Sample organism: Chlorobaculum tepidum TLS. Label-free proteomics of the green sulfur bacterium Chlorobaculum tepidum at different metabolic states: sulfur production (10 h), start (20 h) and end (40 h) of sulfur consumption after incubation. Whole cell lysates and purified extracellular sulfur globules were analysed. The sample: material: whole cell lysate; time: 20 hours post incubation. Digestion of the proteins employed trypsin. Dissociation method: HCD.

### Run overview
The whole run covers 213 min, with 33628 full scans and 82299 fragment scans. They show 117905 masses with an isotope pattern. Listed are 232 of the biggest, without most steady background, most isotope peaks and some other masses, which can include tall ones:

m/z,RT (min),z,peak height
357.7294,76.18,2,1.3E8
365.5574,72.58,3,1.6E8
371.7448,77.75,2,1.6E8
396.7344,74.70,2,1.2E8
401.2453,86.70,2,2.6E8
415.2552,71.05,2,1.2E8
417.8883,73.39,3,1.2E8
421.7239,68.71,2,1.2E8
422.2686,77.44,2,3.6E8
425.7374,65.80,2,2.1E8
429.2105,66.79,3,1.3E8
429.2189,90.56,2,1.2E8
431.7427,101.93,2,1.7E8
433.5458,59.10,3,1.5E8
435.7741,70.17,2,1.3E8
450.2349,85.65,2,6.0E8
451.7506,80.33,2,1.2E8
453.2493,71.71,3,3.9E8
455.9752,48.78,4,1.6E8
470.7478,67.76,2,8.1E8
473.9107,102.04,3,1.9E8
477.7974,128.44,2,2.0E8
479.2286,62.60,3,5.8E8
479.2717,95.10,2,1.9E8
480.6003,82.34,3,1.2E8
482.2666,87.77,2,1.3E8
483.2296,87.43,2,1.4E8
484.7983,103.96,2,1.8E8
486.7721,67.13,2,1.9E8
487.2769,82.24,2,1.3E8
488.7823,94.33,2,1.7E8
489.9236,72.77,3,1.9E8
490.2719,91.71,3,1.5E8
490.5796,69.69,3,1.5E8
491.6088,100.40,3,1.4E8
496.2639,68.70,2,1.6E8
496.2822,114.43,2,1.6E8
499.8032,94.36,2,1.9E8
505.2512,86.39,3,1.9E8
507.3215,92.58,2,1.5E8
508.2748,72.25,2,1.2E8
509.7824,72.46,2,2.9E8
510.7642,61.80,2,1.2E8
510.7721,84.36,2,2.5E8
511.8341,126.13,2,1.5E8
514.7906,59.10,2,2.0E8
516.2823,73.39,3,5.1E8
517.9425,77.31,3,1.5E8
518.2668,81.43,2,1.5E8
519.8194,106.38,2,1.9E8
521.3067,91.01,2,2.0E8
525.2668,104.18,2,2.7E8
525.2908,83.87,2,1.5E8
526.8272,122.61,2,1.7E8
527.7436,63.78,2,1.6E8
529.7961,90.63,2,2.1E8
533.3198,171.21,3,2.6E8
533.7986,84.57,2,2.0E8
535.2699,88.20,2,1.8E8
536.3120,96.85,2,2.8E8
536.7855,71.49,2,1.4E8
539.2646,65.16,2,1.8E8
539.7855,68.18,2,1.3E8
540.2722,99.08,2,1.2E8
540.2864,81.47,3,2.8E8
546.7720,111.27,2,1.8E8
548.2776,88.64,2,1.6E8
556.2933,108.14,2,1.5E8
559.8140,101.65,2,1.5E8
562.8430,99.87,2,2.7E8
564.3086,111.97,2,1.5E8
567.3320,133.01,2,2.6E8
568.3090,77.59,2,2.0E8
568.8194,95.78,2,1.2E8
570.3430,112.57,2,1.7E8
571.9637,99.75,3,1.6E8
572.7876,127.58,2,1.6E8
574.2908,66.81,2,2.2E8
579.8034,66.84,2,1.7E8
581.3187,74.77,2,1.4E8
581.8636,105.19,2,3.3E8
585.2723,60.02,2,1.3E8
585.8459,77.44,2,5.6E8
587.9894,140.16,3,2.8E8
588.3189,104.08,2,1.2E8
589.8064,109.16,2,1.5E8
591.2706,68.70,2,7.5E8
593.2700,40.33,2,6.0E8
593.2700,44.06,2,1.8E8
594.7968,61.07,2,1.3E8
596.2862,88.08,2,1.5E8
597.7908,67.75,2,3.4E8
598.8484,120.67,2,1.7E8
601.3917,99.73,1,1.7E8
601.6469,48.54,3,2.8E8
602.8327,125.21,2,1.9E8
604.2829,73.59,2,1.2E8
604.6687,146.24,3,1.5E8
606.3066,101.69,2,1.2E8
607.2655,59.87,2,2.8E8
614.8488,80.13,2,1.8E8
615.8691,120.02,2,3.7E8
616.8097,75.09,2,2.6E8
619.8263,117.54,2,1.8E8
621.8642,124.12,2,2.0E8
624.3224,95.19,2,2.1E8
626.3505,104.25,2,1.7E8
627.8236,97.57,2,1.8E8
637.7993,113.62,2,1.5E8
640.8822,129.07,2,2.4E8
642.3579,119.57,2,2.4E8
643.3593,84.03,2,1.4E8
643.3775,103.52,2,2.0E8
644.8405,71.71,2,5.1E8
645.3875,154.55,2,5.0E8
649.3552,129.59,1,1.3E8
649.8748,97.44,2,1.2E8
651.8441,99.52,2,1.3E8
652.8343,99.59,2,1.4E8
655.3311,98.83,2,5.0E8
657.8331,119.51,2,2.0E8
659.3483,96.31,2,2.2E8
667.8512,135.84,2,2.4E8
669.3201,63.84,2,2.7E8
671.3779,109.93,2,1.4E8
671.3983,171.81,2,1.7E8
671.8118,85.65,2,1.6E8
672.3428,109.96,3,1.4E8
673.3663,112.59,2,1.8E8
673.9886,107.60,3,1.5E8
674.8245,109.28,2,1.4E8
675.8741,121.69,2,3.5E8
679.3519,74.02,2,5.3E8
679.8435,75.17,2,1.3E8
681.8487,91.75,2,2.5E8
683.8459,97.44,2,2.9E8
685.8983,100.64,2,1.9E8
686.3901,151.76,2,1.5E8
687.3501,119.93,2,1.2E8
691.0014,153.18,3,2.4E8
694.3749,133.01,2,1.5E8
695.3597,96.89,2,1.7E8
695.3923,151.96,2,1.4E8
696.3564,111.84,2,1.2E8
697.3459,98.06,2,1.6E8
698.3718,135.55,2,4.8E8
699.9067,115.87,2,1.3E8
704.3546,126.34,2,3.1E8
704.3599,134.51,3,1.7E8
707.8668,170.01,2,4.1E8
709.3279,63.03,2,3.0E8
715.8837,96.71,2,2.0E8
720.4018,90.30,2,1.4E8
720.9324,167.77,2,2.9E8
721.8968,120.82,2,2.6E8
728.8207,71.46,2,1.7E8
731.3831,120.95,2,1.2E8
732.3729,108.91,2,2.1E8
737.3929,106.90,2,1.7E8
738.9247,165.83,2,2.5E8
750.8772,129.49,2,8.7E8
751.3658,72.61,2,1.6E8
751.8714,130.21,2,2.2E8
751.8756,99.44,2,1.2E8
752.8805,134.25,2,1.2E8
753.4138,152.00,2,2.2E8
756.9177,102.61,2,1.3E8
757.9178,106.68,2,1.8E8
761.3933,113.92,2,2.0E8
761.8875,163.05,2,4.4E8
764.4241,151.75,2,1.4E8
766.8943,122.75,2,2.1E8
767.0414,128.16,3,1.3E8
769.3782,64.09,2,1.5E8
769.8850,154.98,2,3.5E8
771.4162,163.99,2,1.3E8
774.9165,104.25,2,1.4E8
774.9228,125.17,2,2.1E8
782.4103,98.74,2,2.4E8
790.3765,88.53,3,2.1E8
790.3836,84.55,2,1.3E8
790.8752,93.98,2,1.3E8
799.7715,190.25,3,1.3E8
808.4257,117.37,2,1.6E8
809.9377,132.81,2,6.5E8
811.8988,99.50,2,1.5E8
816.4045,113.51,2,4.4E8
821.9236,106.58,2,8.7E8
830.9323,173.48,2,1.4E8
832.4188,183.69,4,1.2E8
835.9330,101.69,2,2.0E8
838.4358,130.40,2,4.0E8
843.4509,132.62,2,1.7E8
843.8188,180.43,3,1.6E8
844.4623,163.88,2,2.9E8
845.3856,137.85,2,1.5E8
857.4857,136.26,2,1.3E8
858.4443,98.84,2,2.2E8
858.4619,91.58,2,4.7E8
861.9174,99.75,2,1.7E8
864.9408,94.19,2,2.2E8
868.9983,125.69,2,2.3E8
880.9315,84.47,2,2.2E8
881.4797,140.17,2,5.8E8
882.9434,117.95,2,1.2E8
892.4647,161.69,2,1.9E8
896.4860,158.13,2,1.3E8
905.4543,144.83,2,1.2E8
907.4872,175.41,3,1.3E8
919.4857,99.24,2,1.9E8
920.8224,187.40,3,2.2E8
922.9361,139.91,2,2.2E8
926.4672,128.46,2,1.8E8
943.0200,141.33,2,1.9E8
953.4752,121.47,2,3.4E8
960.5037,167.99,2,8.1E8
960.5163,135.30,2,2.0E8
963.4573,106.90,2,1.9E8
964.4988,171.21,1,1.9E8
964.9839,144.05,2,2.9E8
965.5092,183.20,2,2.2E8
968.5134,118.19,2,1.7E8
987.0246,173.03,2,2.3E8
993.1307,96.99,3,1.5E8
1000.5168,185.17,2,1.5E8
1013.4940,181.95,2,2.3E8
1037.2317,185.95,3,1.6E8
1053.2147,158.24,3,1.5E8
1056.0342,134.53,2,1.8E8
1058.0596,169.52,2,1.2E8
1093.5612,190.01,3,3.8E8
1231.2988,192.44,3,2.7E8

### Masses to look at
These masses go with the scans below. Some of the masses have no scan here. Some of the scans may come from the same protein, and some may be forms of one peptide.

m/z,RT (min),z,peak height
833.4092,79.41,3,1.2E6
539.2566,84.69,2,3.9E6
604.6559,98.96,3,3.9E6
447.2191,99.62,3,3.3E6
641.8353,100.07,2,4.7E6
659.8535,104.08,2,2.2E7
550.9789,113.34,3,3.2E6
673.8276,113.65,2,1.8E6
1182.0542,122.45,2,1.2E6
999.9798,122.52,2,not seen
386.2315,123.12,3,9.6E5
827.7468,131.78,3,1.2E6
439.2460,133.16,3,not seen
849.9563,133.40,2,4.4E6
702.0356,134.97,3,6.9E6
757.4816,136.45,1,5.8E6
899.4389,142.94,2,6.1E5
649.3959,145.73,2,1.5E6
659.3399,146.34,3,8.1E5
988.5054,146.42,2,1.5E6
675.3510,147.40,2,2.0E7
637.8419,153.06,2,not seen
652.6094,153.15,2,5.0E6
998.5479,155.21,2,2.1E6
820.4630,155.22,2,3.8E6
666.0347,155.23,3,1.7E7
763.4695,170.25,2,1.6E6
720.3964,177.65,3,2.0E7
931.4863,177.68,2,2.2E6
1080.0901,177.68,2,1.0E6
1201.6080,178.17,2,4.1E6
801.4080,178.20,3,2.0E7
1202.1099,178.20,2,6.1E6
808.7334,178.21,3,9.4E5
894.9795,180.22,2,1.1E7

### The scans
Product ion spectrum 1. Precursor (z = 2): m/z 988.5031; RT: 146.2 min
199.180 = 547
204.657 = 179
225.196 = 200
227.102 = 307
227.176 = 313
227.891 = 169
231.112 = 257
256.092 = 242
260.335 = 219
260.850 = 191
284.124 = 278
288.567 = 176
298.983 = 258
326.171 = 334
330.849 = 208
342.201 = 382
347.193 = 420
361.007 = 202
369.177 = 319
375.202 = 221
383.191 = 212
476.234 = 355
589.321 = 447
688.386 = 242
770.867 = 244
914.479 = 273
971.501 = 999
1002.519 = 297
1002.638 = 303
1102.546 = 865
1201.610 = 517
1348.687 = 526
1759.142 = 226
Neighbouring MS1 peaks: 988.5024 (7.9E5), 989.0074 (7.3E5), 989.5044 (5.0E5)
Top candidate: IIDSAQFVMGPEVLEAEK
ID confidence: 99%
Source protein: DegT/DnrJ/EryC1/StrS family protein (CT1477, Q8KCE5)
Peak labels:
mz,ion
347.193,y3
476.234,y4
589.321,y5
688.386,y6
914.479,y8
971.501,y9
1102.546,y10
1201.610,y11
1348.687,y12
227.176,b2
342.201,b3
199.180,a2
227.102,int(PE)
284.124,int(GPE)
326.171,int(PEV)
375.202,int(QFV)
383.191,int(GPEV)

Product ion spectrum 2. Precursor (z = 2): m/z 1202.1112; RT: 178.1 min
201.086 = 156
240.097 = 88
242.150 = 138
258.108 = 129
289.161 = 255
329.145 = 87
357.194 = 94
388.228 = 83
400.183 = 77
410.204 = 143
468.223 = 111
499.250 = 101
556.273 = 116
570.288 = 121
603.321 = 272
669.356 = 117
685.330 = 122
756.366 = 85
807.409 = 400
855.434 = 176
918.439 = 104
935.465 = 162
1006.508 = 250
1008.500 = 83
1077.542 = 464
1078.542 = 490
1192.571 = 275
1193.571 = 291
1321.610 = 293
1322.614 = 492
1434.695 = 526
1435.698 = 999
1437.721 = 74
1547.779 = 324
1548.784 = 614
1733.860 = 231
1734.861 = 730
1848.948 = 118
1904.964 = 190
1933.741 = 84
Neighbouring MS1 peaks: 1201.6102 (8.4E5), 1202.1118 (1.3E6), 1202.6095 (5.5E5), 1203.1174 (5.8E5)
Top candidate: VAAEQGLWILEDAAQGFGGTVGGR picked at isotope +1
ID confidence: 99%
Source protein: DegT/DnrJ/EryC1/StrS family protein (CT1477, Q8KCE5)
Peak labels:
mz,ion
289.161,y3
388.228,y4
603.321,y7
807.409,y9
935.465,y10
1006.508,y11
1077.542,y12
1192.571,y13
1321.610,y14
1434.695,y15
1547.779,y16
1733.860,y17
242.150,b3
499.250,b5
556.273,b6
669.356,b7
855.434,b8
918.439,y10-NH3
201.086,int(AE)
240.097,int(EQ-H2O)
258.108,int(EQ)
329.145,int(AEQ)
357.194,int(GLW)
400.183,int(AAEQ)
1078.542,y12 13C
1193.571,y13 13C
1322.614,y14 13C
1435.698,y15 13C
1548.784,y16 13C
1734.861,y17 13C

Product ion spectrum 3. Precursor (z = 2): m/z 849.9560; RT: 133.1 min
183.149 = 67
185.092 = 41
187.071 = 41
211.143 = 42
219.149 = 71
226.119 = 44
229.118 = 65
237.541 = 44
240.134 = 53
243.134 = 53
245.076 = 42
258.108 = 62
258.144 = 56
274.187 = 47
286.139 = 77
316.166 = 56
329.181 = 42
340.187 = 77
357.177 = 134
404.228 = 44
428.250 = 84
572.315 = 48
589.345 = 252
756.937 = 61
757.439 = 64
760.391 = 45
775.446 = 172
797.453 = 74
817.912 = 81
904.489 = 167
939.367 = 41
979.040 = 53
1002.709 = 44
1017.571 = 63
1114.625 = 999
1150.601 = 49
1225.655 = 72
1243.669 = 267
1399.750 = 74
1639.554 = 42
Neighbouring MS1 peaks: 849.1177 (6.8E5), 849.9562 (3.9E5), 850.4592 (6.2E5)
Top candidate: VAEGVEPIESVPAFVR
ID confidence: 99%
Source protein: Precorrin-4 C11-methyltransferase/cobalamin biosynthesis protein (cbiGF, Q8KFE2)
Peak labels:
mz,ion
274.187,y2
589.345,y5
775.446,y7
904.489,y8
1017.571,y9
1114.625,y10
1243.669,y11
1399.750,y13
357.177,b4
404.228,y3-NH3
572.315,y5-NH3
757.439,y7-H2O
1225.655,y11-H2O
329.181,a4
183.149,int(PI-CO)
187.071,int(EG)
211.143,int(PI)
229.118,int(VE)
243.134,int(IE)
258.108,int(AEG)
286.139,int(EGV)
316.166,int(PAF)
340.187,int(EPI)

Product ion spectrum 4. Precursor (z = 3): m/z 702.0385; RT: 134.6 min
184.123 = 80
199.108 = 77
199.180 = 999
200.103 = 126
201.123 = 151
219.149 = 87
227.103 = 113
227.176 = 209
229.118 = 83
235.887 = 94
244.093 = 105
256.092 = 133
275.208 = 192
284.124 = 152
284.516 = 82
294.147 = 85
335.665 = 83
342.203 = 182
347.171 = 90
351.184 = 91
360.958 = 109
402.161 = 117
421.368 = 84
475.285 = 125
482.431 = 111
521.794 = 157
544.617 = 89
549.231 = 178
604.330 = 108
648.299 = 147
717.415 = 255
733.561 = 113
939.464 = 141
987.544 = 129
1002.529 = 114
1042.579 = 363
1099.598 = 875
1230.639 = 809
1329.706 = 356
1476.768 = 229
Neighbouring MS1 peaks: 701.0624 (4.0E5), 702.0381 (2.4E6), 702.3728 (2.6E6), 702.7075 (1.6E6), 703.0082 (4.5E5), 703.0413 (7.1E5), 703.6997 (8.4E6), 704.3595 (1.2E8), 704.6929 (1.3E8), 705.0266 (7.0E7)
Compared with scan 1, this peptide measures about 128.10 Da heavier. The peaks in common include scan 1's b2 and b3. Shifted by that mass: that scan's y3 to 475.285 (y4 here), y4 to 604.330 (y5 here), y5 to 717.415 (y6 here), y8 to 1042.579 (y9 here), y9 to 1099.598 (y10 here).
Top candidate: IIDSAQFVMGPEVLEAEKK
ID confidence: 99%
Source protein: DegT/DnrJ/EryC1/StrS family protein (CT1477, Q8KCE5)
Peak labels:
mz,ion
275.208,y2
475.285,y4
604.330,y5
717.415,y6
1042.579,y9
521.794,y9++
1099.598,y10
1230.639,y11
1329.706,y12
1476.768,y13
939.464,y17++
227.176,b2
342.203,b3
199.180,a2
199.108,int(PE-CO)
200.103,int(AQ)
201.123,int(ID-CO)
227.103,int(PE)
229.118,int(ID)
284.124,int(GPE)
347.171,int(AQF)
402.161,int(DSAQ)

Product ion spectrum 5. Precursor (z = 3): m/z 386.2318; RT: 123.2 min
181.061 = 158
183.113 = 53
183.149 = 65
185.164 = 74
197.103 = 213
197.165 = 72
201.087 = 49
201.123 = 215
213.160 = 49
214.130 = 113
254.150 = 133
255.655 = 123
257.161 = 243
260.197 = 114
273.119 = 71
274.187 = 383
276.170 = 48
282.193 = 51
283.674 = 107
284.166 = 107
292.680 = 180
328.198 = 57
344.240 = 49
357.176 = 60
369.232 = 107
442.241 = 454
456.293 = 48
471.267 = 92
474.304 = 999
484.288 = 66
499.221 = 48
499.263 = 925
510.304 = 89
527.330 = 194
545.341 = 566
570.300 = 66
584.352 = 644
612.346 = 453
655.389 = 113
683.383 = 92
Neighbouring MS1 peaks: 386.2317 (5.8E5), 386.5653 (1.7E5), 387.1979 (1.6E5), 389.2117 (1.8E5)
Top candidate: GRLDGLASLVR
ID confidence: 99%
Source protein: Precorrin-4 C11-methyltransferase/cobalamin biosynthesis protein (cbiGF, Q8KFE2)
Peak labels:
mz,ion
274.187,y2
474.304,y4
545.341,y5
214.130,b2
442.241,b4
499.263,b5
612.346,b6
683.383,b7
257.161,y2-NH3
456.293,y4-H2O
527.330,y5-H2O
197.103,b2-NH3
471.267,a5
584.352,a6
655.389,a7
183.113,int(SL-H2O)
185.164,int(LV-CO)
201.123,int(SL)
213.160,int(LV)
357.176,int(DGLA)

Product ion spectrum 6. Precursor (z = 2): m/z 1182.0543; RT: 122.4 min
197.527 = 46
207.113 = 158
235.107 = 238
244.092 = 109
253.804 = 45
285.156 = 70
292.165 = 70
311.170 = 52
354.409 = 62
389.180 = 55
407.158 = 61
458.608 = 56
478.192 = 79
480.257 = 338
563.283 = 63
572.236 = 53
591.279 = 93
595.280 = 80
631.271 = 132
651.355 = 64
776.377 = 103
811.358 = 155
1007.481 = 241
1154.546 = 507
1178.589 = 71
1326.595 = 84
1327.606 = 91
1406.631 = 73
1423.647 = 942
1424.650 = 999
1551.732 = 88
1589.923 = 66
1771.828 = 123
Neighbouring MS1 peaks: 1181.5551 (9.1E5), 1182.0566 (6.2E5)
Top candidate: AYENLGYKPGDFPVSEDFSAR picked at isotope +1
ID confidence: 99%
Source protein: DegT/DnrJ/EryC1/StrS family protein (CT1477, Q8KCE5)
Peak labels:
mz,ion
480.257,y4
595.280,y5
1007.481,y9
1154.546,y10
1326.595,y12
1423.647,y13
1771.828,y16
235.107,b2
478.192,b4
591.279,b5
811.358,b7
1551.732,b14
776.377,b14++
1406.631,y13-NH3
631.271,b6-NH3
207.113,a2
563.283,a5
244.092,int(EN)
285.156,int(NLG)
292.165,int(YK)
407.158,int(YEN)
1327.606,y12 13C
1424.650,y13 13C

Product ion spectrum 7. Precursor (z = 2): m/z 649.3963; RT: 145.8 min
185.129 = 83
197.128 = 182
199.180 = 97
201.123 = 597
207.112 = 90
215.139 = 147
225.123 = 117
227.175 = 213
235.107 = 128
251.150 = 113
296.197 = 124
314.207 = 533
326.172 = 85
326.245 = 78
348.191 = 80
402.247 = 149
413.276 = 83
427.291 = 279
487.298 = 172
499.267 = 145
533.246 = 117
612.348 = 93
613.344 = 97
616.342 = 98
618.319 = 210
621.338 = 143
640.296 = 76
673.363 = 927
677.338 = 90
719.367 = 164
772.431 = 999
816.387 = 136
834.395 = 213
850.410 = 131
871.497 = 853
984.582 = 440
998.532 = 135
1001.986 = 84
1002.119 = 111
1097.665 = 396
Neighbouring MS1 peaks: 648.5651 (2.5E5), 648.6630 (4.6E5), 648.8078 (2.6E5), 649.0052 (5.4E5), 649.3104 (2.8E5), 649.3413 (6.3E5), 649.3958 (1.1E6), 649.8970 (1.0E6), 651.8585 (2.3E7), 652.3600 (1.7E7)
Top candidate: TVLLVVGEAIGAR
ID confidence: 99%
Source protein: Precorrin-4 C11-methyltransferase/cobalamin biosynthesis protein (cbiGF, Q8KFE2)
Peak labels:
mz,ion
487.298,y5
616.342,y6
673.363,y7
772.431,y8
871.497,y9
984.582,y10
1097.665,y11
201.123,b2
314.207,b3
427.291,b4
296.197,b3-H2O
185.129,int(AI)
199.180,int(LL-CO)
227.175,int(LL)
326.245,int(VLL)
Looks chimeric with: TFIHIESLGIDTSELNR, charge 3, m/z 649.00; its peaks: y3 402.247, b4 499.267, b5 612.348, y5 618.319, y6 719.367, y7 834.395, b9 998.532

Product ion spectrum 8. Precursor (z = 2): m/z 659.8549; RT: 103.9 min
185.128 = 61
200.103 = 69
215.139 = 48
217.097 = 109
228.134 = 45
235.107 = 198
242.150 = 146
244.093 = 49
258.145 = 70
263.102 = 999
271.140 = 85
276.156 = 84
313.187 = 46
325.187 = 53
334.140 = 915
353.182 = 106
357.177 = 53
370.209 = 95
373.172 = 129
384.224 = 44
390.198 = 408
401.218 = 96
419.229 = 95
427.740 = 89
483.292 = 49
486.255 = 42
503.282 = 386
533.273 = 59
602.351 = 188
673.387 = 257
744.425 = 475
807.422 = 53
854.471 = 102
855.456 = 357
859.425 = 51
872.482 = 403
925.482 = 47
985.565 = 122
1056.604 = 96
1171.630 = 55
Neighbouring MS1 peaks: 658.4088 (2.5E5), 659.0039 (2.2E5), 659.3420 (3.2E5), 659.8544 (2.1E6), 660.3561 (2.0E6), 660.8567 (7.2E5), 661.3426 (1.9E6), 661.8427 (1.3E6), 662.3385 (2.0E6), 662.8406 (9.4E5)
Top candidate: FDAIQAAVINEK
ID confidence: 99%
Source protein: DegT/DnrJ/EryC1/StrS family protein (CT1477, Q8KCE5)
Peak labels:
mz,ion
276.156,y2
390.198,y3
503.282,y4
602.351,y5
673.387,y6
744.425,y7
872.482,y8
985.565,y9
1056.604,y10
1171.630,y11
263.102,b2
334.140,b3
258.145,y2-H2O
373.172,y3-NH3
486.255,y4-NH3
854.471,y8-H2O
855.456,y8-NH3
427.740,y8-H2O++
235.107,a2
185.128,int(AI)
200.103,int(QA)
228.134,int(IN)
242.150,int(IQ)
244.093,int(NE)
271.140,int(QAA)
313.187,int(AIQ)
357.177,int(INE)
370.209,int(QAAV)
384.224,int(AIQA)

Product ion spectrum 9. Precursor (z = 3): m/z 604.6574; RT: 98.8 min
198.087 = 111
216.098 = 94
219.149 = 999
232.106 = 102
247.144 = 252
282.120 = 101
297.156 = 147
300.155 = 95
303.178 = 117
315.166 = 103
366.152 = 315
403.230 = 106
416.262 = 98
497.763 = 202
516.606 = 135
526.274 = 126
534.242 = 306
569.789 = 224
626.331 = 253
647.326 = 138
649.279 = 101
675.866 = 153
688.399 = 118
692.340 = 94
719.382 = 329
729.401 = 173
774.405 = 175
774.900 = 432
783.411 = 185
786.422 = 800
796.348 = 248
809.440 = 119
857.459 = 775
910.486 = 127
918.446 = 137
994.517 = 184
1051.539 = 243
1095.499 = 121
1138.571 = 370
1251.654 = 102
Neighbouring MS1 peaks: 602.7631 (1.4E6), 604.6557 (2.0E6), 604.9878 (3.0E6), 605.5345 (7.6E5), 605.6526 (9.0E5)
Top candidate: FVQSVLSGHAGGANALAGR
ID confidence: 99%
Source protein: Precorrin-4 C11-methyltransferase/cobalamin biosynthesis protein (cbiGF, Q8KFE2)
Peak labels:
mz,ion
303.178,y3
416.262,y4
729.401,y8
786.422,y9
857.459,y10
994.517,y11
497.763,y11++
1051.539,y12
526.274,y12++
1138.571,y13
569.789,y13++
1251.654,y14
626.331,y14++
675.866,y15++
719.382,y16++
783.411,y17++
247.144,b2
774.405,y17-H2O++
774.900,y17-NH3++
219.149,a2
198.087,int(QS-H2O)
216.098,int(QS)
282.120,int(SGH)
297.156,int(VQS-H2O)
315.166,int(VQS)
Looks chimeric with: HNNPALQQTSDITFVK, charge 3, m/z 604.98; its peaks: b3 366.152, b5 534.242, b6 647.326, y7 809.440, y8 910.486

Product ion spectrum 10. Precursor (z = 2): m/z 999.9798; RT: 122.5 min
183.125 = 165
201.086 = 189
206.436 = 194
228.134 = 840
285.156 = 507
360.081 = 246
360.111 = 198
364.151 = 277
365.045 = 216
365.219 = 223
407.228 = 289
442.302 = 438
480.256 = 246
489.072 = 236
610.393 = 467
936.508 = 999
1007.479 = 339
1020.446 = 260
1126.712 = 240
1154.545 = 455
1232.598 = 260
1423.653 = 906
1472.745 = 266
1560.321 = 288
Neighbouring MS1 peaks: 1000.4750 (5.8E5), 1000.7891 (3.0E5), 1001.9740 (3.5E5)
Top candidate: NLGYKPGDFPVSEDFSAR
ID confidence: 90%
Source protein: DegT/DnrJ/EryC1/StrS family protein (CT1477, Q8KCE5)
Peak labels:
mz,ion
480.256,y4
1007.479,y9
1154.545,y10
1423.653,y13
228.134,b2
285.156,b3

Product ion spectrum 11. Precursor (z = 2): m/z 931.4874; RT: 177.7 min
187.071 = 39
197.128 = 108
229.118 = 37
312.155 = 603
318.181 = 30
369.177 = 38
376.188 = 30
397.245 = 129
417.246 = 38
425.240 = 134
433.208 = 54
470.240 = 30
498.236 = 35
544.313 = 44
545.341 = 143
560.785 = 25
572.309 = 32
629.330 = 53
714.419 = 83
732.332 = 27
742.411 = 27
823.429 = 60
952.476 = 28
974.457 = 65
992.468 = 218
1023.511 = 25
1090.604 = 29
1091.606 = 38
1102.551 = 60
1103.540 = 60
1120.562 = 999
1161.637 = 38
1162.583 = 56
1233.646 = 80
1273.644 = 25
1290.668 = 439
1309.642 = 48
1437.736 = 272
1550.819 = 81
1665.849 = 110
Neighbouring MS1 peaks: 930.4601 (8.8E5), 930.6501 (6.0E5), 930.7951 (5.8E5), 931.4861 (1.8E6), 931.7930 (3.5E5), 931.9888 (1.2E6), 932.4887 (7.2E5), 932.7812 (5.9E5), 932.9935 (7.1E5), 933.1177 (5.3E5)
Top candidate: PVDLFGLPAEYDRLEK
ID confidence: 99%
Source protein: DegT/DnrJ/EryC1/StrS family protein (CT1477, Q8KCE5)
Peak labels:
mz,ion
545.341,y4
823.429,y6
952.476,y7
1023.511,y8
1120.562,y9
560.785,y9++
1233.646,y10
1290.668,y11
1437.736,y12
1550.819,y13
1665.849,y14
197.128,b2
312.155,b3
425.240,b4
572.309,b5
629.330,b6
742.411,b7
1102.551,y9-H2O
1103.540,y9-NH3
1273.644,y11-NH3
397.245,a4
544.313,a5
714.419,a7
229.118,int(DL)
318.181,int(LFG)
376.188,int(DLF)
433.208,int(DLFG)
732.332,int(PAEYDR)

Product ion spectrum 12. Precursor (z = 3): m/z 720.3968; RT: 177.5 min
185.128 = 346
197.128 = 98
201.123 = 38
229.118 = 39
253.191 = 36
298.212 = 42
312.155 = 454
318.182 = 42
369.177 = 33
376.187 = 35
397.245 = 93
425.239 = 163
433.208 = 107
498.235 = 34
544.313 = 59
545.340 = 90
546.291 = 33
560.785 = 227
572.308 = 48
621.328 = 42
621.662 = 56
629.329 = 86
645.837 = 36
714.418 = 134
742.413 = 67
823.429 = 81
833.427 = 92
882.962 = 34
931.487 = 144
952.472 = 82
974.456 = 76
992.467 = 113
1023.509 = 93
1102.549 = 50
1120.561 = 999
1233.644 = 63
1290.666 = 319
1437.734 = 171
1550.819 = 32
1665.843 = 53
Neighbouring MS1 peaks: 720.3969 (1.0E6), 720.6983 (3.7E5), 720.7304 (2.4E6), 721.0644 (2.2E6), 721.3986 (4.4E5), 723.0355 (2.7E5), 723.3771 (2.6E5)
Against scan 11, this peptide measures about 297.21 Da heavier. The two peak together, so the shorter may have broken off the longer in the ion source. The peaks in common include scan 11's y8, y9, y9++, y10, y11, y12, y13 and y14.
Top candidate: ALIPVDLFGLPAEYDRLEK
ID confidence: 99%
Source protein: DegT/DnrJ/EryC1/StrS family protein (CT1477, Q8KCE5)
Peak labels:
mz,ion
545.340,y4
823.429,y6
952.472,y7
1023.509,y8
1120.561,y9
560.785,y9++
1233.644,y10
1290.666,y11
645.837,y11++
1437.734,y12
1550.819,y13
1665.843,y14
833.427,y14++
882.962,y15++
931.487,y16++
621.328,y16+++
185.128,b2
298.212,b3
1102.549,y9-H2O
197.128,int(PV)
201.123,int(DL-CO)
229.118,int(DL)
312.155,int(PVD)
318.182,int(LFG)
376.187,int(DLF)
425.239,int(IPVD)
433.208,int(DLFG)
572.308,int(PVDLF)
629.329,int(PVDLFG)
621.662,y16+++ 13C

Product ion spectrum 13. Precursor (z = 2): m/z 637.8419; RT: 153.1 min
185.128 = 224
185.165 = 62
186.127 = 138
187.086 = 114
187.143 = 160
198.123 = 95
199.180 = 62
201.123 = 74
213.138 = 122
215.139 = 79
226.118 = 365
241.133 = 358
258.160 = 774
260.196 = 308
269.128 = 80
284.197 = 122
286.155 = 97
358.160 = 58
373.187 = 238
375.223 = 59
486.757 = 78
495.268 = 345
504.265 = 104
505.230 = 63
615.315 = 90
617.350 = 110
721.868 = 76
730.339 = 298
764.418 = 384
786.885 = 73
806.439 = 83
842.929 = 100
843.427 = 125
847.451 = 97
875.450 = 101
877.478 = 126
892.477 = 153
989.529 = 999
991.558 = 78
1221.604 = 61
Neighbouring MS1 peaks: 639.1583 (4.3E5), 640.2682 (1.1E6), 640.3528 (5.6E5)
Top candidate: WVPQFIEDLK
ID confidence: 99%
Source protein: Cytoplasmic chaperone TorD family protein (CT0493, Q8KF39)
Peak labels:
mz,ion
260.196,y2
375.223,y3
504.265,y4
617.350,y5
764.418,y6
892.477,y7
989.529,y8
495.268,y8++
286.155,b2
875.450,y7-NH3
486.757,y8-NH3++
258.160,a2
198.123,int(PQ-CO)
226.118,int(PQ)
358.160,int(IED)
373.187,int(PQF)
505.230,int(FIED)
615.315,int(PQFIE)
730.339,int(PQFIED)

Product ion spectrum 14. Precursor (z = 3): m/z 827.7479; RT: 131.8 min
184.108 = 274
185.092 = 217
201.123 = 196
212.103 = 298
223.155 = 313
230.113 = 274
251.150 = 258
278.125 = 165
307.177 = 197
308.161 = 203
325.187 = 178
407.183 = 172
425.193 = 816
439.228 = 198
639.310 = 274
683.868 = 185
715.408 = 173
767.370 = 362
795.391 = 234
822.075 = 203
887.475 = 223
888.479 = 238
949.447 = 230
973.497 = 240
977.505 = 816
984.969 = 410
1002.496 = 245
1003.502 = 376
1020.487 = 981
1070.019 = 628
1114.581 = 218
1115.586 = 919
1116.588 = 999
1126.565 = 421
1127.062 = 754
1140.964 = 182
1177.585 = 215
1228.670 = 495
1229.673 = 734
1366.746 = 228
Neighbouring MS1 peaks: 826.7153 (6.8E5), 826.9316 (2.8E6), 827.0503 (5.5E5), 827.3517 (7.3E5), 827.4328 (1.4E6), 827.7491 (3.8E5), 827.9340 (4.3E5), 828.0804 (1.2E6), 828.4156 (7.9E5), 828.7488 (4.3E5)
Top candidate: QTLVAAFEREETEPLQAEYTR
ID confidence: 90%
Source protein: Cytoplasmic chaperone TorD family protein (CT0493, Q8KF39)
Peak labels:
mz,ion
439.228,y3
639.310,y5
767.370,y6
977.505,y8
949.447,y15++
984.969,y16++
1020.487,y17++
1070.019,y18++
1126.565,y19++
230.113,b2
212.103,b2-H2O
325.187,b3-H2O
822.075,precursor-NH3+++
1127.062,y19++ 13C

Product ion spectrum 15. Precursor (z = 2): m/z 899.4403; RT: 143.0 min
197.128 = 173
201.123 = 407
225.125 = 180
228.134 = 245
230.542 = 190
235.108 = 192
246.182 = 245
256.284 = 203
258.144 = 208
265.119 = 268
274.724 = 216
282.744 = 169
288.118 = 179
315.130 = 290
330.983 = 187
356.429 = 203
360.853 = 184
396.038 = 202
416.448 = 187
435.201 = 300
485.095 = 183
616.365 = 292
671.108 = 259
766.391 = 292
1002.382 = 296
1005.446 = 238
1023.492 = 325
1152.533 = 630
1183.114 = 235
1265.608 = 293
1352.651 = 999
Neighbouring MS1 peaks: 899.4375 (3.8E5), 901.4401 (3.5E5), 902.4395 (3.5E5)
Top candidate: SSASLSLEEQFALMER
ID confidence: 90%
Source protein: Precorrin-4 C11-methyltransferase/cobalamin biosynthesis protein (cbiGF, Q8KFE2)
Peak labels:
mz,ion
435.201,y3
766.391,y6
1023.492,y8
1152.533,y9
1265.608,y10
1352.651,y11
315.130,b4-H2O

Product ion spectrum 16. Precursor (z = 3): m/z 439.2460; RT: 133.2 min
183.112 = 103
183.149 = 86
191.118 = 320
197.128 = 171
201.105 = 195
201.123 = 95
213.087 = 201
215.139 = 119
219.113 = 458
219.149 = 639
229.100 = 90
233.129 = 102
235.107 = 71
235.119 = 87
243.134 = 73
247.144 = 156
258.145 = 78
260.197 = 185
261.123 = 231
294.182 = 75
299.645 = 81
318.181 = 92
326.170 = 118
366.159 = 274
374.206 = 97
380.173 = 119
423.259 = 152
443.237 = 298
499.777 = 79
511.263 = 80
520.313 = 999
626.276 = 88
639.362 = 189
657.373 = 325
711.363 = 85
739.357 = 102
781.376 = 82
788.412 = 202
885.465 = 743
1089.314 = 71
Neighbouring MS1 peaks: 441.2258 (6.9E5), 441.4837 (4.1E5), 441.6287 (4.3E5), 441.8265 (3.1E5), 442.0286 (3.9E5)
Top candidate: VFALPMHPYLK
ID confidence: 99%
Source protein: DegT/DnrJ/EryC1/StrS family protein (CT1477, Q8KCE5)
Peak labels:
mz,ion
260.197,y2
423.259,y3
520.313,y4
657.373,y5
788.412,y6
885.465,y7
443.237,y7++
499.777,y8++
247.144,b2
318.181,b3
219.149,a2
191.118,int(FA-CO)
201.105,int(PM-CO)
219.113,int(FA)
229.100,int(PM)
233.129,int(PY-CO)
235.119,int(HP)
261.123,int(PY)
366.159,int(PMH)
374.206,int(PYL)
511.263,int(HPYL)
626.276,int(PMHPY)
739.357,int(PMHPYL)

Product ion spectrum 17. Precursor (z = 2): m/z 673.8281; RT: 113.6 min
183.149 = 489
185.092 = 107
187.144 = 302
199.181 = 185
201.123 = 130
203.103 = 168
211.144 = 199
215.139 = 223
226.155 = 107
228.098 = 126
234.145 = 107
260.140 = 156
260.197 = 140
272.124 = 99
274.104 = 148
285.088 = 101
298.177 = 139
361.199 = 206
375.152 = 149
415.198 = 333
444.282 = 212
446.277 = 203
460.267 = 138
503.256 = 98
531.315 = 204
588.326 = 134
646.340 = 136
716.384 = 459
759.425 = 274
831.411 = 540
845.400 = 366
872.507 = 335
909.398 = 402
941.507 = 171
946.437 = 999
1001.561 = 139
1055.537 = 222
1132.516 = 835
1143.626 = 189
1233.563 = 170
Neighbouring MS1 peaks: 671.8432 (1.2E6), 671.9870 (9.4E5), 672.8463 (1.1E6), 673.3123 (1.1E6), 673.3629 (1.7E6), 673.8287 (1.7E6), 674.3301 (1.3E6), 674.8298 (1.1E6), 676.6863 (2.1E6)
Top candidate: LTWDDQQVWR
ID confidence: 99%
Source protein: Precorrin-4 C11-methyltransferase/cobalamin biosynthesis protein (cbiGF, Q8KFE2)
Peak labels:
mz,ion
361.199,y2
460.267,y3
588.326,y4
716.384,y5
831.411,y6
946.437,y7
1132.516,y8
1233.563,y9
215.139,b2
187.144,a2
Looks chimeric with: TTGDVLLDSPLSK, charge 2, m/z 673.36; its peaks: b2 203.103, y2 234.145, b4 375.152, y4 444.282, y5 531.315, y6 646.340, y7 759.425, y8 872.507, y11 1143.626

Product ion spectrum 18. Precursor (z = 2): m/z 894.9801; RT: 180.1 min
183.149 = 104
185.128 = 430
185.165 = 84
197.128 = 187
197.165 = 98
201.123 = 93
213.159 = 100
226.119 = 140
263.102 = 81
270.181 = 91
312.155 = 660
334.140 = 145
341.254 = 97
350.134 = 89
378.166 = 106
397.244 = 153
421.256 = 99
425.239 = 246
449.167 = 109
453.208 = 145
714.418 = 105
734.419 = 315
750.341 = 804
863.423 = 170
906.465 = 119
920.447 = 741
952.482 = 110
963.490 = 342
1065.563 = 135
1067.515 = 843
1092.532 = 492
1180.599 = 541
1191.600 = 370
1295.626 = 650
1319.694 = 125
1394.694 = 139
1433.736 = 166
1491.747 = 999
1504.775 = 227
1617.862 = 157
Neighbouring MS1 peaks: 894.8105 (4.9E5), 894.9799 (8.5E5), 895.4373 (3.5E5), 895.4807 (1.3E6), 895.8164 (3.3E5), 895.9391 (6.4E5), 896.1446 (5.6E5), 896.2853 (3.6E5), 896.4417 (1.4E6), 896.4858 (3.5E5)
Compared with scan 12, this peptide measures about 370.22 Da lighter. Recurring here: scan 12's b2. Shifted by that mass: scan 12's y6 to 453.208 (y3 here), y9 to 750.341 (y6 here), y10 to 863.423 (y7 here), y11 to 920.447 (y8 here), y12 to 1067.515 (y9 here).
Top candidate: ALIPVDLFGLPAEYDR
ID confidence: 99%
Source protein: DegT/DnrJ/EryC1/StrS family protein (CT1477, Q8KCE5)
Peak labels:
mz,ion
453.208,y3
750.341,y6
863.423,y7
920.447,y8
1067.515,y9
1180.599,y10
1295.626,y11
1394.694,y12
1491.747,y13
185.128,b2
197.128,int(PV)
312.155,int(PVD)
425.239,int(IPVD)

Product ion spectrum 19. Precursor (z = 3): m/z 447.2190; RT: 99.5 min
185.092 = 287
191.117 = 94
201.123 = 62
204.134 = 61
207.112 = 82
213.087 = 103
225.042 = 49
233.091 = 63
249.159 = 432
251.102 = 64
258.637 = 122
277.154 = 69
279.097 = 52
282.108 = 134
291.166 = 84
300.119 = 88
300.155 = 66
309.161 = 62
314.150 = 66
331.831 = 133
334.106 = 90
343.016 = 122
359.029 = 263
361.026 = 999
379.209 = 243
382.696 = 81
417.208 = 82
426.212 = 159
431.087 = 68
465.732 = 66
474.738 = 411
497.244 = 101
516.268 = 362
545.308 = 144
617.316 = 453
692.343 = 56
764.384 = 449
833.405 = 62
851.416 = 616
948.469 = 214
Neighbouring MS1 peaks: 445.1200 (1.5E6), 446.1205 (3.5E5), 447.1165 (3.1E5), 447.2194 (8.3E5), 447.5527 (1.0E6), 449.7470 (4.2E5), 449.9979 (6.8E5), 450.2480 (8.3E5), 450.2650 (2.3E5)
Top candidate: LYDPSFTHGFR
ID confidence: 99%
Source protein: Precorrin-4 C11-methyltransferase/cobalamin biosynthesis protein (cbiGF, Q8KFE2)
Peak labels:
mz,ion
379.209,y3
516.268,y4
258.637,y4++
617.316,y5
309.161,y5++
764.384,y6
382.696,y6++
851.416,y7
426.212,y7++
948.469,y8
474.738,y8++
277.154,b2
300.155,y5-H2O++
833.405,y7-H2O
417.208,y7-H2O++
465.732,y8-H2O++
249.159,a2
185.092,int(PS)
213.087,int(DP)
251.102,int(YD-CO)
279.097,int(YD)
282.108,int(DPS-H2O)
300.119,int(DPS)

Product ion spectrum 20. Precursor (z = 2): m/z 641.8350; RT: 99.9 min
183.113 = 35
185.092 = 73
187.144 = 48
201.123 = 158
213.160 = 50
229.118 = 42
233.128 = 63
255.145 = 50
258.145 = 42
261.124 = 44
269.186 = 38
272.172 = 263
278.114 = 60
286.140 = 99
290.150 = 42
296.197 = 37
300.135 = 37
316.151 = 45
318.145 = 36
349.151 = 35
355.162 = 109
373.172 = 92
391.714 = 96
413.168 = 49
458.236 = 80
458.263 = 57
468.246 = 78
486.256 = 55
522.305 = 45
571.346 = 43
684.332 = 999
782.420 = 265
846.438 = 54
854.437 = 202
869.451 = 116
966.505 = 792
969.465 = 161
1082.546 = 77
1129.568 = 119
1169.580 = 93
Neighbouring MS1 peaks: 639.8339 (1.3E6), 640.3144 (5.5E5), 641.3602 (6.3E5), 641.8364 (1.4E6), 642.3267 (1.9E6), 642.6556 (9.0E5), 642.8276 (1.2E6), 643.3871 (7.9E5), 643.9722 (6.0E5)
Top candidate: ISLDGIPEGEPR
ID confidence: 99%
Source protein: Precorrin-4 C11-methyltransferase/cobalamin biosynthesis protein (cbiGF, Q8KFE2)
Peak labels:
mz,ion
272.172,y2
458.236,y4
684.332,y6
854.437,y8
969.465,y9
1082.546,y10
1169.580,y11
201.123,b2
486.256,b5
255.145,y2-NH3
183.113,b2-H2O
296.197,b3-H2O
468.246,b5-H2O
458.263,a5
229.118,int(LD)
286.140,int(LDG)
316.151,int(SLD)
373.172,int(SLDG)
413.168,int(PEGE)
Looks chimeric with: GPYPSPYYLAR, charge 2, m/z 642.32; its peaks: b3 318.145, y4 522.305, y6 782.420, y7 869.451, y8 966.505, y9 1129.568

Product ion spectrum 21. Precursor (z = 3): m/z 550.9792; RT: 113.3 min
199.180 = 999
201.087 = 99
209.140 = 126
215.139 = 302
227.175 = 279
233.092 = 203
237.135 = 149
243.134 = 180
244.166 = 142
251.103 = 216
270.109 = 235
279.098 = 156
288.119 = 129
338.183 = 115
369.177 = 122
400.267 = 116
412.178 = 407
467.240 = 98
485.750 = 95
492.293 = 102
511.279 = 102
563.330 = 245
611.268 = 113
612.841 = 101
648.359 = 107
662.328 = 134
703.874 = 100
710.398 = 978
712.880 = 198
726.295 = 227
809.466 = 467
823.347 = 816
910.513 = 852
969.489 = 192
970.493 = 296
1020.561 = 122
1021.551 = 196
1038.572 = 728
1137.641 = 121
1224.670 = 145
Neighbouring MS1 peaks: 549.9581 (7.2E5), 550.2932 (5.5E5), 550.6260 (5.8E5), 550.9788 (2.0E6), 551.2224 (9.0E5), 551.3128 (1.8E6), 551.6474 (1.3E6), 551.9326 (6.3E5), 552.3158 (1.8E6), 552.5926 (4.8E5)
Top candidate: IIEASVQTVFYRPK
ID confidence: 99%
Source protein: Precorrin-4 C11-methyltransferase/cobalamin biosynthesis protein (cbiGF, Q8KFE2)
Peak labels:
mz,ion
244.166,y2
400.267,y3
563.330,y4
710.398,y5
809.466,y6
910.513,y7
1038.572,y8
1137.641,y9
1224.670,y10
612.841,y10++
648.359,y11++
712.880,y12++
227.175,b2
1020.561,y8-H2O
1021.551,y8-NH3
511.279,y8-NH3++
703.874,y12-H2O++
199.180,a2
201.087,int(EA)
215.139,int(IE-CO)
243.134,int(IE)
270.109,int(EAS-H2O)
288.119,int(EAS)
467.240,int(FYR)

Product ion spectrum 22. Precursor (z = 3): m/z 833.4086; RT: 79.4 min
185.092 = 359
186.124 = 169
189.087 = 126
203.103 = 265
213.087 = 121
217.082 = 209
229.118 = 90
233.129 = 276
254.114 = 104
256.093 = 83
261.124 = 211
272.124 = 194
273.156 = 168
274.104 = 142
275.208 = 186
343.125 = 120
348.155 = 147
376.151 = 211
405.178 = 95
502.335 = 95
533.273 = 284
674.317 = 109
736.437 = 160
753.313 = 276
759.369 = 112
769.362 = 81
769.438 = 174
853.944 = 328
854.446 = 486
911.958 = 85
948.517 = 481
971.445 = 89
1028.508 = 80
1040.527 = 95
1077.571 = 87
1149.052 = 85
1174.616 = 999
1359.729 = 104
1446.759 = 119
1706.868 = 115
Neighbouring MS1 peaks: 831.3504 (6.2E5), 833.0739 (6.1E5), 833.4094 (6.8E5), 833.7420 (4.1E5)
Top candidate: no reliable match

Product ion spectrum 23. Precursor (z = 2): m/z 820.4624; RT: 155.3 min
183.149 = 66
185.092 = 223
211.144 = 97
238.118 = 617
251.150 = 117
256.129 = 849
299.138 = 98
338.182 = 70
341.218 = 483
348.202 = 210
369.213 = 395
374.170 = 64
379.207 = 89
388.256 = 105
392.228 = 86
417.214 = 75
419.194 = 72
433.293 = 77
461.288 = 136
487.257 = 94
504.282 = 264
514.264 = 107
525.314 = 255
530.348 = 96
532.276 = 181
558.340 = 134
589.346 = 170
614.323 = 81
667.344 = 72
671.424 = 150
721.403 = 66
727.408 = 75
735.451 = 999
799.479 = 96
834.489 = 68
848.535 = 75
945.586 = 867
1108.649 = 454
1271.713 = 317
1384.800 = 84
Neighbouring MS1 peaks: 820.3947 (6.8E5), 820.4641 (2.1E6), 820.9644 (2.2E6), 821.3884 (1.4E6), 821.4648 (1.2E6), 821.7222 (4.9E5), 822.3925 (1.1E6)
Top candidate: PSAIYYPIPLHLQK
ID confidence: 99%
Source protein: DegT/DnrJ/EryC1/StrS family protein (CT1477, Q8KCE5)
Peak labels:
mz,ion
388.256,y3
525.314,y4
735.451,y6
848.535,y7
945.586,y8
1108.649,y9
1271.713,y10
1384.800,y11
185.092,b2
256.129,b3
369.213,b4
532.276,b5
238.118,b3-H2O
514.264,b5-H2O
341.218,a4
504.282,a5
183.149,int(PI-CO)
211.144,int(PI)
251.150,int(LH)
348.202,int(PLH)
379.207,int(HLQ)
461.288,int(IPLH)
558.340,int(PIPLH)
589.346,int(PLHLQ)
671.424,int(PIPLHL)

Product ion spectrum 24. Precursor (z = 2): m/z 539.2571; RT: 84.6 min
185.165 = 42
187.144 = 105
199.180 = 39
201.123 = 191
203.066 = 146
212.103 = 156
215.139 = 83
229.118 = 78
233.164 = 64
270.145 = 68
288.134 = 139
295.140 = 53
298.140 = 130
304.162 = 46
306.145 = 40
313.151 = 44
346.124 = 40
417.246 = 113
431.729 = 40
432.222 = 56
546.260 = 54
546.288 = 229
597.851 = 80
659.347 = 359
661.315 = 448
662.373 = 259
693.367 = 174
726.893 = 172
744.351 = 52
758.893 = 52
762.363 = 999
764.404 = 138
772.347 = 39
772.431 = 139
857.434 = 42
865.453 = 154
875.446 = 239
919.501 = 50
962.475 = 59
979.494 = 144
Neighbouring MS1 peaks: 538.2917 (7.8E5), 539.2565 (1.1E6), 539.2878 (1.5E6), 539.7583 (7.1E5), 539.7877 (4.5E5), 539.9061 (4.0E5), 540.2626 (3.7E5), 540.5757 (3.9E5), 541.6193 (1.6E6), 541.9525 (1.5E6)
Top candidate: DSLTDELER
ID confidence: 99%
Source protein: Precorrin-4 C11-methyltransferase/cobalamin biosynthesis protein (cbiGF, Q8KFE2)
Peak labels:
mz,ion
304.162,y2
417.246,y3
546.288,y4
661.315,y5
762.363,y6
875.446,y7
962.475,y8
203.066,b2
744.351,y6-H2O
857.434,y7-H2O
298.140,b3-H2O
187.144,int(LT-CO)
201.123,int(SL)
215.139,int(LT)
346.124,int(TDE)
Looks chimeric with: GTFIINGAER, charge 2, m/z 539.29; its peaks: b3 306.145, y4 432.222, y5 546.260, y6 659.347, y7 772.431, y8 919.501

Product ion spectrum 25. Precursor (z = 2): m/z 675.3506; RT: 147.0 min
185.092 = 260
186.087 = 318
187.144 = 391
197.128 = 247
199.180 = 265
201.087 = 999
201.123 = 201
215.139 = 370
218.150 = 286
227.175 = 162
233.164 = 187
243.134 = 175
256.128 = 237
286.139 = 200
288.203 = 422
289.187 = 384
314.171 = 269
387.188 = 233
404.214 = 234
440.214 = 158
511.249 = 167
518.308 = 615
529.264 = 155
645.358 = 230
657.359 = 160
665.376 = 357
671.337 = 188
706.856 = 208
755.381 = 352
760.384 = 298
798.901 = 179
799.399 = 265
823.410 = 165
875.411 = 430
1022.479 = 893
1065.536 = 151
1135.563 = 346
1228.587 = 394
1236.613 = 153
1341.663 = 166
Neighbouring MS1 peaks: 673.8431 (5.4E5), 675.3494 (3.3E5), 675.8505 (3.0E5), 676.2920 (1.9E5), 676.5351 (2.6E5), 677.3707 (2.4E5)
Top candidate: LTIFDDELDLR
ID confidence: 99%
Source protein: DegT/DnrJ/EryC1/StrS family protein (CT1477, Q8KCE5)
Peak labels:
mz,ion
288.203,y2
645.358,y5
760.384,y6
875.411,y7
1022.479,y8
1135.563,y9
1236.613,y10
215.139,b2
197.128,b2-H2O
187.144,a2

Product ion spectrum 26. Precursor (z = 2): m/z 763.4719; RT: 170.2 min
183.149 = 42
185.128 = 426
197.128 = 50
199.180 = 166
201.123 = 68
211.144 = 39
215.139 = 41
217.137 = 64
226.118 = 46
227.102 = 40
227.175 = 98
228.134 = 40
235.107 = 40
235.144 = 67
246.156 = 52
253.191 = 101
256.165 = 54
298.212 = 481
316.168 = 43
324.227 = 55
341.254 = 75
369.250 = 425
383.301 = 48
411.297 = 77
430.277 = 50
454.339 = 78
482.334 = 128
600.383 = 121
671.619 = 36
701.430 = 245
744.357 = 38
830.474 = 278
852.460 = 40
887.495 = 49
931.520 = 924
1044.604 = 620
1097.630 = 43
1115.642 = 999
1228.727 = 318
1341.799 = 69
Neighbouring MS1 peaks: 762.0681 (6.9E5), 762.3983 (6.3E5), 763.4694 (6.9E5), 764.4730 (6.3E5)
Top candidate: IAIIAITETGIALAR
ID confidence: 99%
Source protein: Precorrin-4 C11-methyltransferase/cobalamin biosynthesis protein (cbiGF, Q8KFE2)
Peak labels:
mz,ion
246.156,y2
430.277,y4
600.383,y6
701.430,y7
830.474,y8
931.520,y9
1044.604,y10
1115.642,y11
1228.727,y12
1341.799,y13
185.128,b2
298.212,b3
411.297,b4
482.334,b5
1097.630,y11-H2O
383.301,a4
454.339,a5
197.128,int(IT-H2O)
199.180,int(II-CO)
215.139,int(IT)
227.175,int(II)
256.165,int(ALA)
369.250,int(AIIA)

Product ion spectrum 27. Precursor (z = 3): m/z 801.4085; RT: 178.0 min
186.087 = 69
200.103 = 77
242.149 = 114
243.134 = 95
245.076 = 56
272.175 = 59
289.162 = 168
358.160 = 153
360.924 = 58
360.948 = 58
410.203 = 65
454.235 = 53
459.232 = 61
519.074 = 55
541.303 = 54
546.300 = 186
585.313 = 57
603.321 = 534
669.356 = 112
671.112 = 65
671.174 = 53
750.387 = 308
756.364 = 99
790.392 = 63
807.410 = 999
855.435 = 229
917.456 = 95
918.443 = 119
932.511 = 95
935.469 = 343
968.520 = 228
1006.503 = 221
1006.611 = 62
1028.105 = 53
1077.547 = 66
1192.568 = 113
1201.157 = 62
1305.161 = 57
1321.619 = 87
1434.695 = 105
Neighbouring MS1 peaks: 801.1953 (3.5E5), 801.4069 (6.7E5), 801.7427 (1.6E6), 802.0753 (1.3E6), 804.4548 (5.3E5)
Top candidate: VAAEQGLWILEDAAQGFGGTVGGR
ID confidence: 99%
Source protein: DegT/DnrJ/EryC1/StrS family protein (CT1477, Q8KCE5)
Peak labels:
mz,ion
289.162,y3
546.300,y6
603.321,y7
750.387,y8
807.410,y9
935.469,y10
1006.503,y11
1077.547,y12
1192.568,y13
1321.619,y14
1434.695,y15
242.149,b3
669.356,b7
855.435,b8
968.520,b9
585.313,y7-H2O
917.456,y10-H2O
918.443,y10-NH3
459.232,y10-H2O++
186.087,int(QG)
200.103,int(AQ)
243.134,int(LE)
245.076,int(ED)
358.160,int(LED)

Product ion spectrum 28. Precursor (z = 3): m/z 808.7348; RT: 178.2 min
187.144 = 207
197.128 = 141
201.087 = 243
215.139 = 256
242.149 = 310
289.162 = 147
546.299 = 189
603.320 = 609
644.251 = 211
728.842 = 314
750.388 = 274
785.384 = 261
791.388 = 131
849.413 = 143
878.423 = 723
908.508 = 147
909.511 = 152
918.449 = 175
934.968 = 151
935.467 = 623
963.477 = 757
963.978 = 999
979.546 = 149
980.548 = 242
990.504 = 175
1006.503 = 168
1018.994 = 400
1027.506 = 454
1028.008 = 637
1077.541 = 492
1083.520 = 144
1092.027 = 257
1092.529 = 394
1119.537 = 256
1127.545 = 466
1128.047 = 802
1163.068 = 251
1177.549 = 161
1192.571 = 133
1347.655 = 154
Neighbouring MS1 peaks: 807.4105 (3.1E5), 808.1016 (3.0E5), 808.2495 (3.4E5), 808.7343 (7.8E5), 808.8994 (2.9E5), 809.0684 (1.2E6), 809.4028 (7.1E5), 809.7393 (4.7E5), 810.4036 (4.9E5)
Against scan 27, this peptide measures about 21.98 Da heavier. Recurring here: that scan's y3, y6, y7, y8, y10, y11, y12 and y13.
Top candidate: VAAEQGLWILEDAAQGFGGTVGGR and a sodium ion in place of a proton (+21.982 Da), position not fixed by the fragments
ID confidence: 90%
Source protein: DegT/DnrJ/EryC1/StrS family protein (CT1477, Q8KCE5)
Peak labels:
mz,ion
289.162,y3
546.299,y6
603.320,y7
750.388,y8
935.467,y10
1006.503,y11
1077.541,y12
1192.571,y13
728.842,y15++
785.384,y16++
878.423,y17++
934.968,y18++
963.477,y19++
1027.506,y20++
1092.027,y21++
1127.545,y22++
1163.068,y23++
242.149,b3
1347.655,b12
918.449,y10-NH3
1018.994,y20-NH3++
1083.520,y21-NH3++
201.087,int(AE)
963.978,y19++ 13C
1028.008,y20++ 13C
1092.529,y21++ 13C
1128.047,y22++ 13C

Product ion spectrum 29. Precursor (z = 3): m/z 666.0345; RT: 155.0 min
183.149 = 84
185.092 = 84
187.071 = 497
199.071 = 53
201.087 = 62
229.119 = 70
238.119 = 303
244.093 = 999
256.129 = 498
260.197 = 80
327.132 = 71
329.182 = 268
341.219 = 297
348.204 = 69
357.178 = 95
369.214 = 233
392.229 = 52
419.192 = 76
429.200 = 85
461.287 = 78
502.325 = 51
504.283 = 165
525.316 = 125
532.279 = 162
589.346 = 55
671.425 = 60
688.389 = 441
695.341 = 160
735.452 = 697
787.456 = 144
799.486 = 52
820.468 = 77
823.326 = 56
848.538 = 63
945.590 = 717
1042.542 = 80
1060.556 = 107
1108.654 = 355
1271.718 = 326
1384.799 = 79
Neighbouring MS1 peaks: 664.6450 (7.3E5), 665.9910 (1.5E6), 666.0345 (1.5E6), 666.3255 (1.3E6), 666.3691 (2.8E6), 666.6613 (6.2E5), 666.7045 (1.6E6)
Relative to scan 23, the neutral mass is about 356.17 Da heavier. The two peak together, so the shorter may have broken off the longer in the ion source. Recurring here: scan 23's y4, y6, y7, y8, y9, y10 and y11.
Top candidate: DAGIPSAIYYPIPLHLQK
ID confidence: 99%
Source protein: DegT/DnrJ/EryC1/StrS family protein (CT1477, Q8KCE5)
Peak labels:
mz,ion
525.316,y4
735.452,y6
848.538,y7
945.590,y8
1108.654,y9
1271.718,y10
1384.799,y11
820.468,y14++
187.071,b2
244.093,b3
357.178,b4
329.182,a4
185.092,int(PS)
238.119,int(PSA-H2O)
256.129,int(PSA)
327.132,int(YY)
348.204,int(PLH)
369.214,int(IPSA)
461.287,int(IPLH)
532.279,int(PSAIY)
589.346,int(PLHLQ)
671.425,int(PIPLHL)
695.341,int(PSAIYY)

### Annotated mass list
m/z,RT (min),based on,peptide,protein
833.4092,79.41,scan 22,unassigned,-
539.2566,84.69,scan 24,DSLTDELER,cbiGF
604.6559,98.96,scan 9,FVQSVLSGHAGGANALAGR,cbiGF
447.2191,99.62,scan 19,LYDPSFTHGFR,cbiGF
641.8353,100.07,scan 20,ISLDGIPEGEPR,cbiGF
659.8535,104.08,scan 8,FDAIQAAVINEK,DegT/DnrJ/EryC1/StrS family protein (Q8KCE5)
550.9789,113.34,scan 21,IIEASVQTVFYRPK,cbiGF
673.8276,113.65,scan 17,LTWDDQQVWR,cbiGF
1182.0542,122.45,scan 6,AYENLGYKPGDFPVSEDFSAR picked at isotope +1,DegT/DnrJ/EryC1/StrS family protein (Q8KCE5)
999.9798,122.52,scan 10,NLGYKPGDFPVSEDFSAR,DegT/DnrJ/EryC1/StrS family protein (Q8KCE5)
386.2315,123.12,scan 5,GRLDGLASLVR,cbiGF
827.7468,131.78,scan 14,QTLVAAFEREETEPLQAEYTR,Cytoplasmic chaperone TorD family protein (Q8KF39)
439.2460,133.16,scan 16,VFALPMHPYLK,DegT/DnrJ/EryC1/StrS family protein (Q8KCE5)
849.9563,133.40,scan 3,VAEGVEPIESVPAFVR,cbiGF
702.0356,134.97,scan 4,IIDSAQFVMGPEVLEAEKK,DegT/DnrJ/EryC1/StrS family protein (Q8KCE5)
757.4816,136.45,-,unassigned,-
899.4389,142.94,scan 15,SSASLSLEEQFALMER,cbiGF
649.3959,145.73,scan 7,TVLLVVGEAIGAR,cbiGF
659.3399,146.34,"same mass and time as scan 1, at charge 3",IIDSAQFVMGPEVLEAEK,DegT/DnrJ/EryC1/StrS family protein (Q8KCE5)
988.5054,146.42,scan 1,IIDSAQFVMGPEVLEAEK,DegT/DnrJ/EryC1/StrS family protein (Q8KCE5)
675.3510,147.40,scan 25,LTIFDDELDLR,DegT/DnrJ/EryC1/StrS family protein (Q8KCE5)
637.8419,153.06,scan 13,WVPQFIEDLK,Cytoplasmic chaperone TorD family protein (Q8KF39)
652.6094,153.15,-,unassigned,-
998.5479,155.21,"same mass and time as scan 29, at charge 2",DAGIPSAIYYPIPLHLQK,DegT/DnrJ/EryC1/StrS family protein (Q8KCE5)
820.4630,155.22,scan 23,PSAIYYPIPLHLQK,DegT/DnrJ/EryC1/StrS family protein (Q8KCE5)
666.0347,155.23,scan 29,DAGIPSAIYYPIPLHLQK,DegT/DnrJ/EryC1/StrS family protein (Q8KCE5)
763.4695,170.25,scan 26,IAIIAITETGIALAR,cbiGF
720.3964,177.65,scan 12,ALIPVDLFGLPAEYDRLEK,DegT/DnrJ/EryC1/StrS family protein (Q8KCE5)
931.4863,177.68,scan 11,PVDLFGLPAEYDRLEK,DegT/DnrJ/EryC1/StrS family protein (Q8KCE5)
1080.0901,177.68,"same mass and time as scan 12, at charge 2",ALIPVDLFGLPAEYDRLEK,DegT/DnrJ/EryC1/StrS family protein (Q8KCE5)
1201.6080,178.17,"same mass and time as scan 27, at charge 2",VAAEQGLWILEDAAQGFGGTVGGR,DegT/DnrJ/EryC1/StrS family protein (Q8KCE5)
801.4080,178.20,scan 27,VAAEQGLWILEDAAQGFGGTVGGR,DegT/DnrJ/EryC1/StrS family protein (Q8KCE5)
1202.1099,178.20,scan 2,VAAEQGLWILEDAAQGFGGTVGGR picked at isotope +1,DegT/DnrJ/EryC1/StrS family protein (Q8KCE5)
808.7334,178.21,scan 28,"VAAEQGLWILEDAAQGFGGTVGGR plus a sodium ion in place of a proton (+21.982 Da), site not determined",DegT/DnrJ/EryC1/StrS family protein (Q8KCE5)
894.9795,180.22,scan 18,ALIPVDLFGLPAEYDR,DegT/DnrJ/EryC1/StrS family protein (Q8KCE5)

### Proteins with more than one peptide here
- Scans 1, 2, 4, 6, 8, 10, 11, 12, 16, 18, 23, 25, 27, 28 and 29: 13 peptides of DegT/DnrJ/EryC1/StrS family protein (CT1477, Q8KCE5). These scans cover residues 24-42, 131-173, 236-258 and 308-357 of its 371 residues.
- Scans 3, 5, 7, 9, 15, 17, 19, 20, 21, 24 and 26: 11 peptides of Precorrin-4 C11-methyltransferase/cobalamin biosynthesis protein (cbiGF, Q8KFE2). These scans cover residues 5-19, 40-55, 99-117, 183-191, 221-234, 346-357, 425-440, 564-584, 591-603 and 609-619 of its 624 residues.
- Scans 13 and 14: 2 peptides of Cytoplasmic chaperone TorD family protein (CT0493, Q8KF39). These scans cover residues 43-63 and 152-161 of its 187 residues.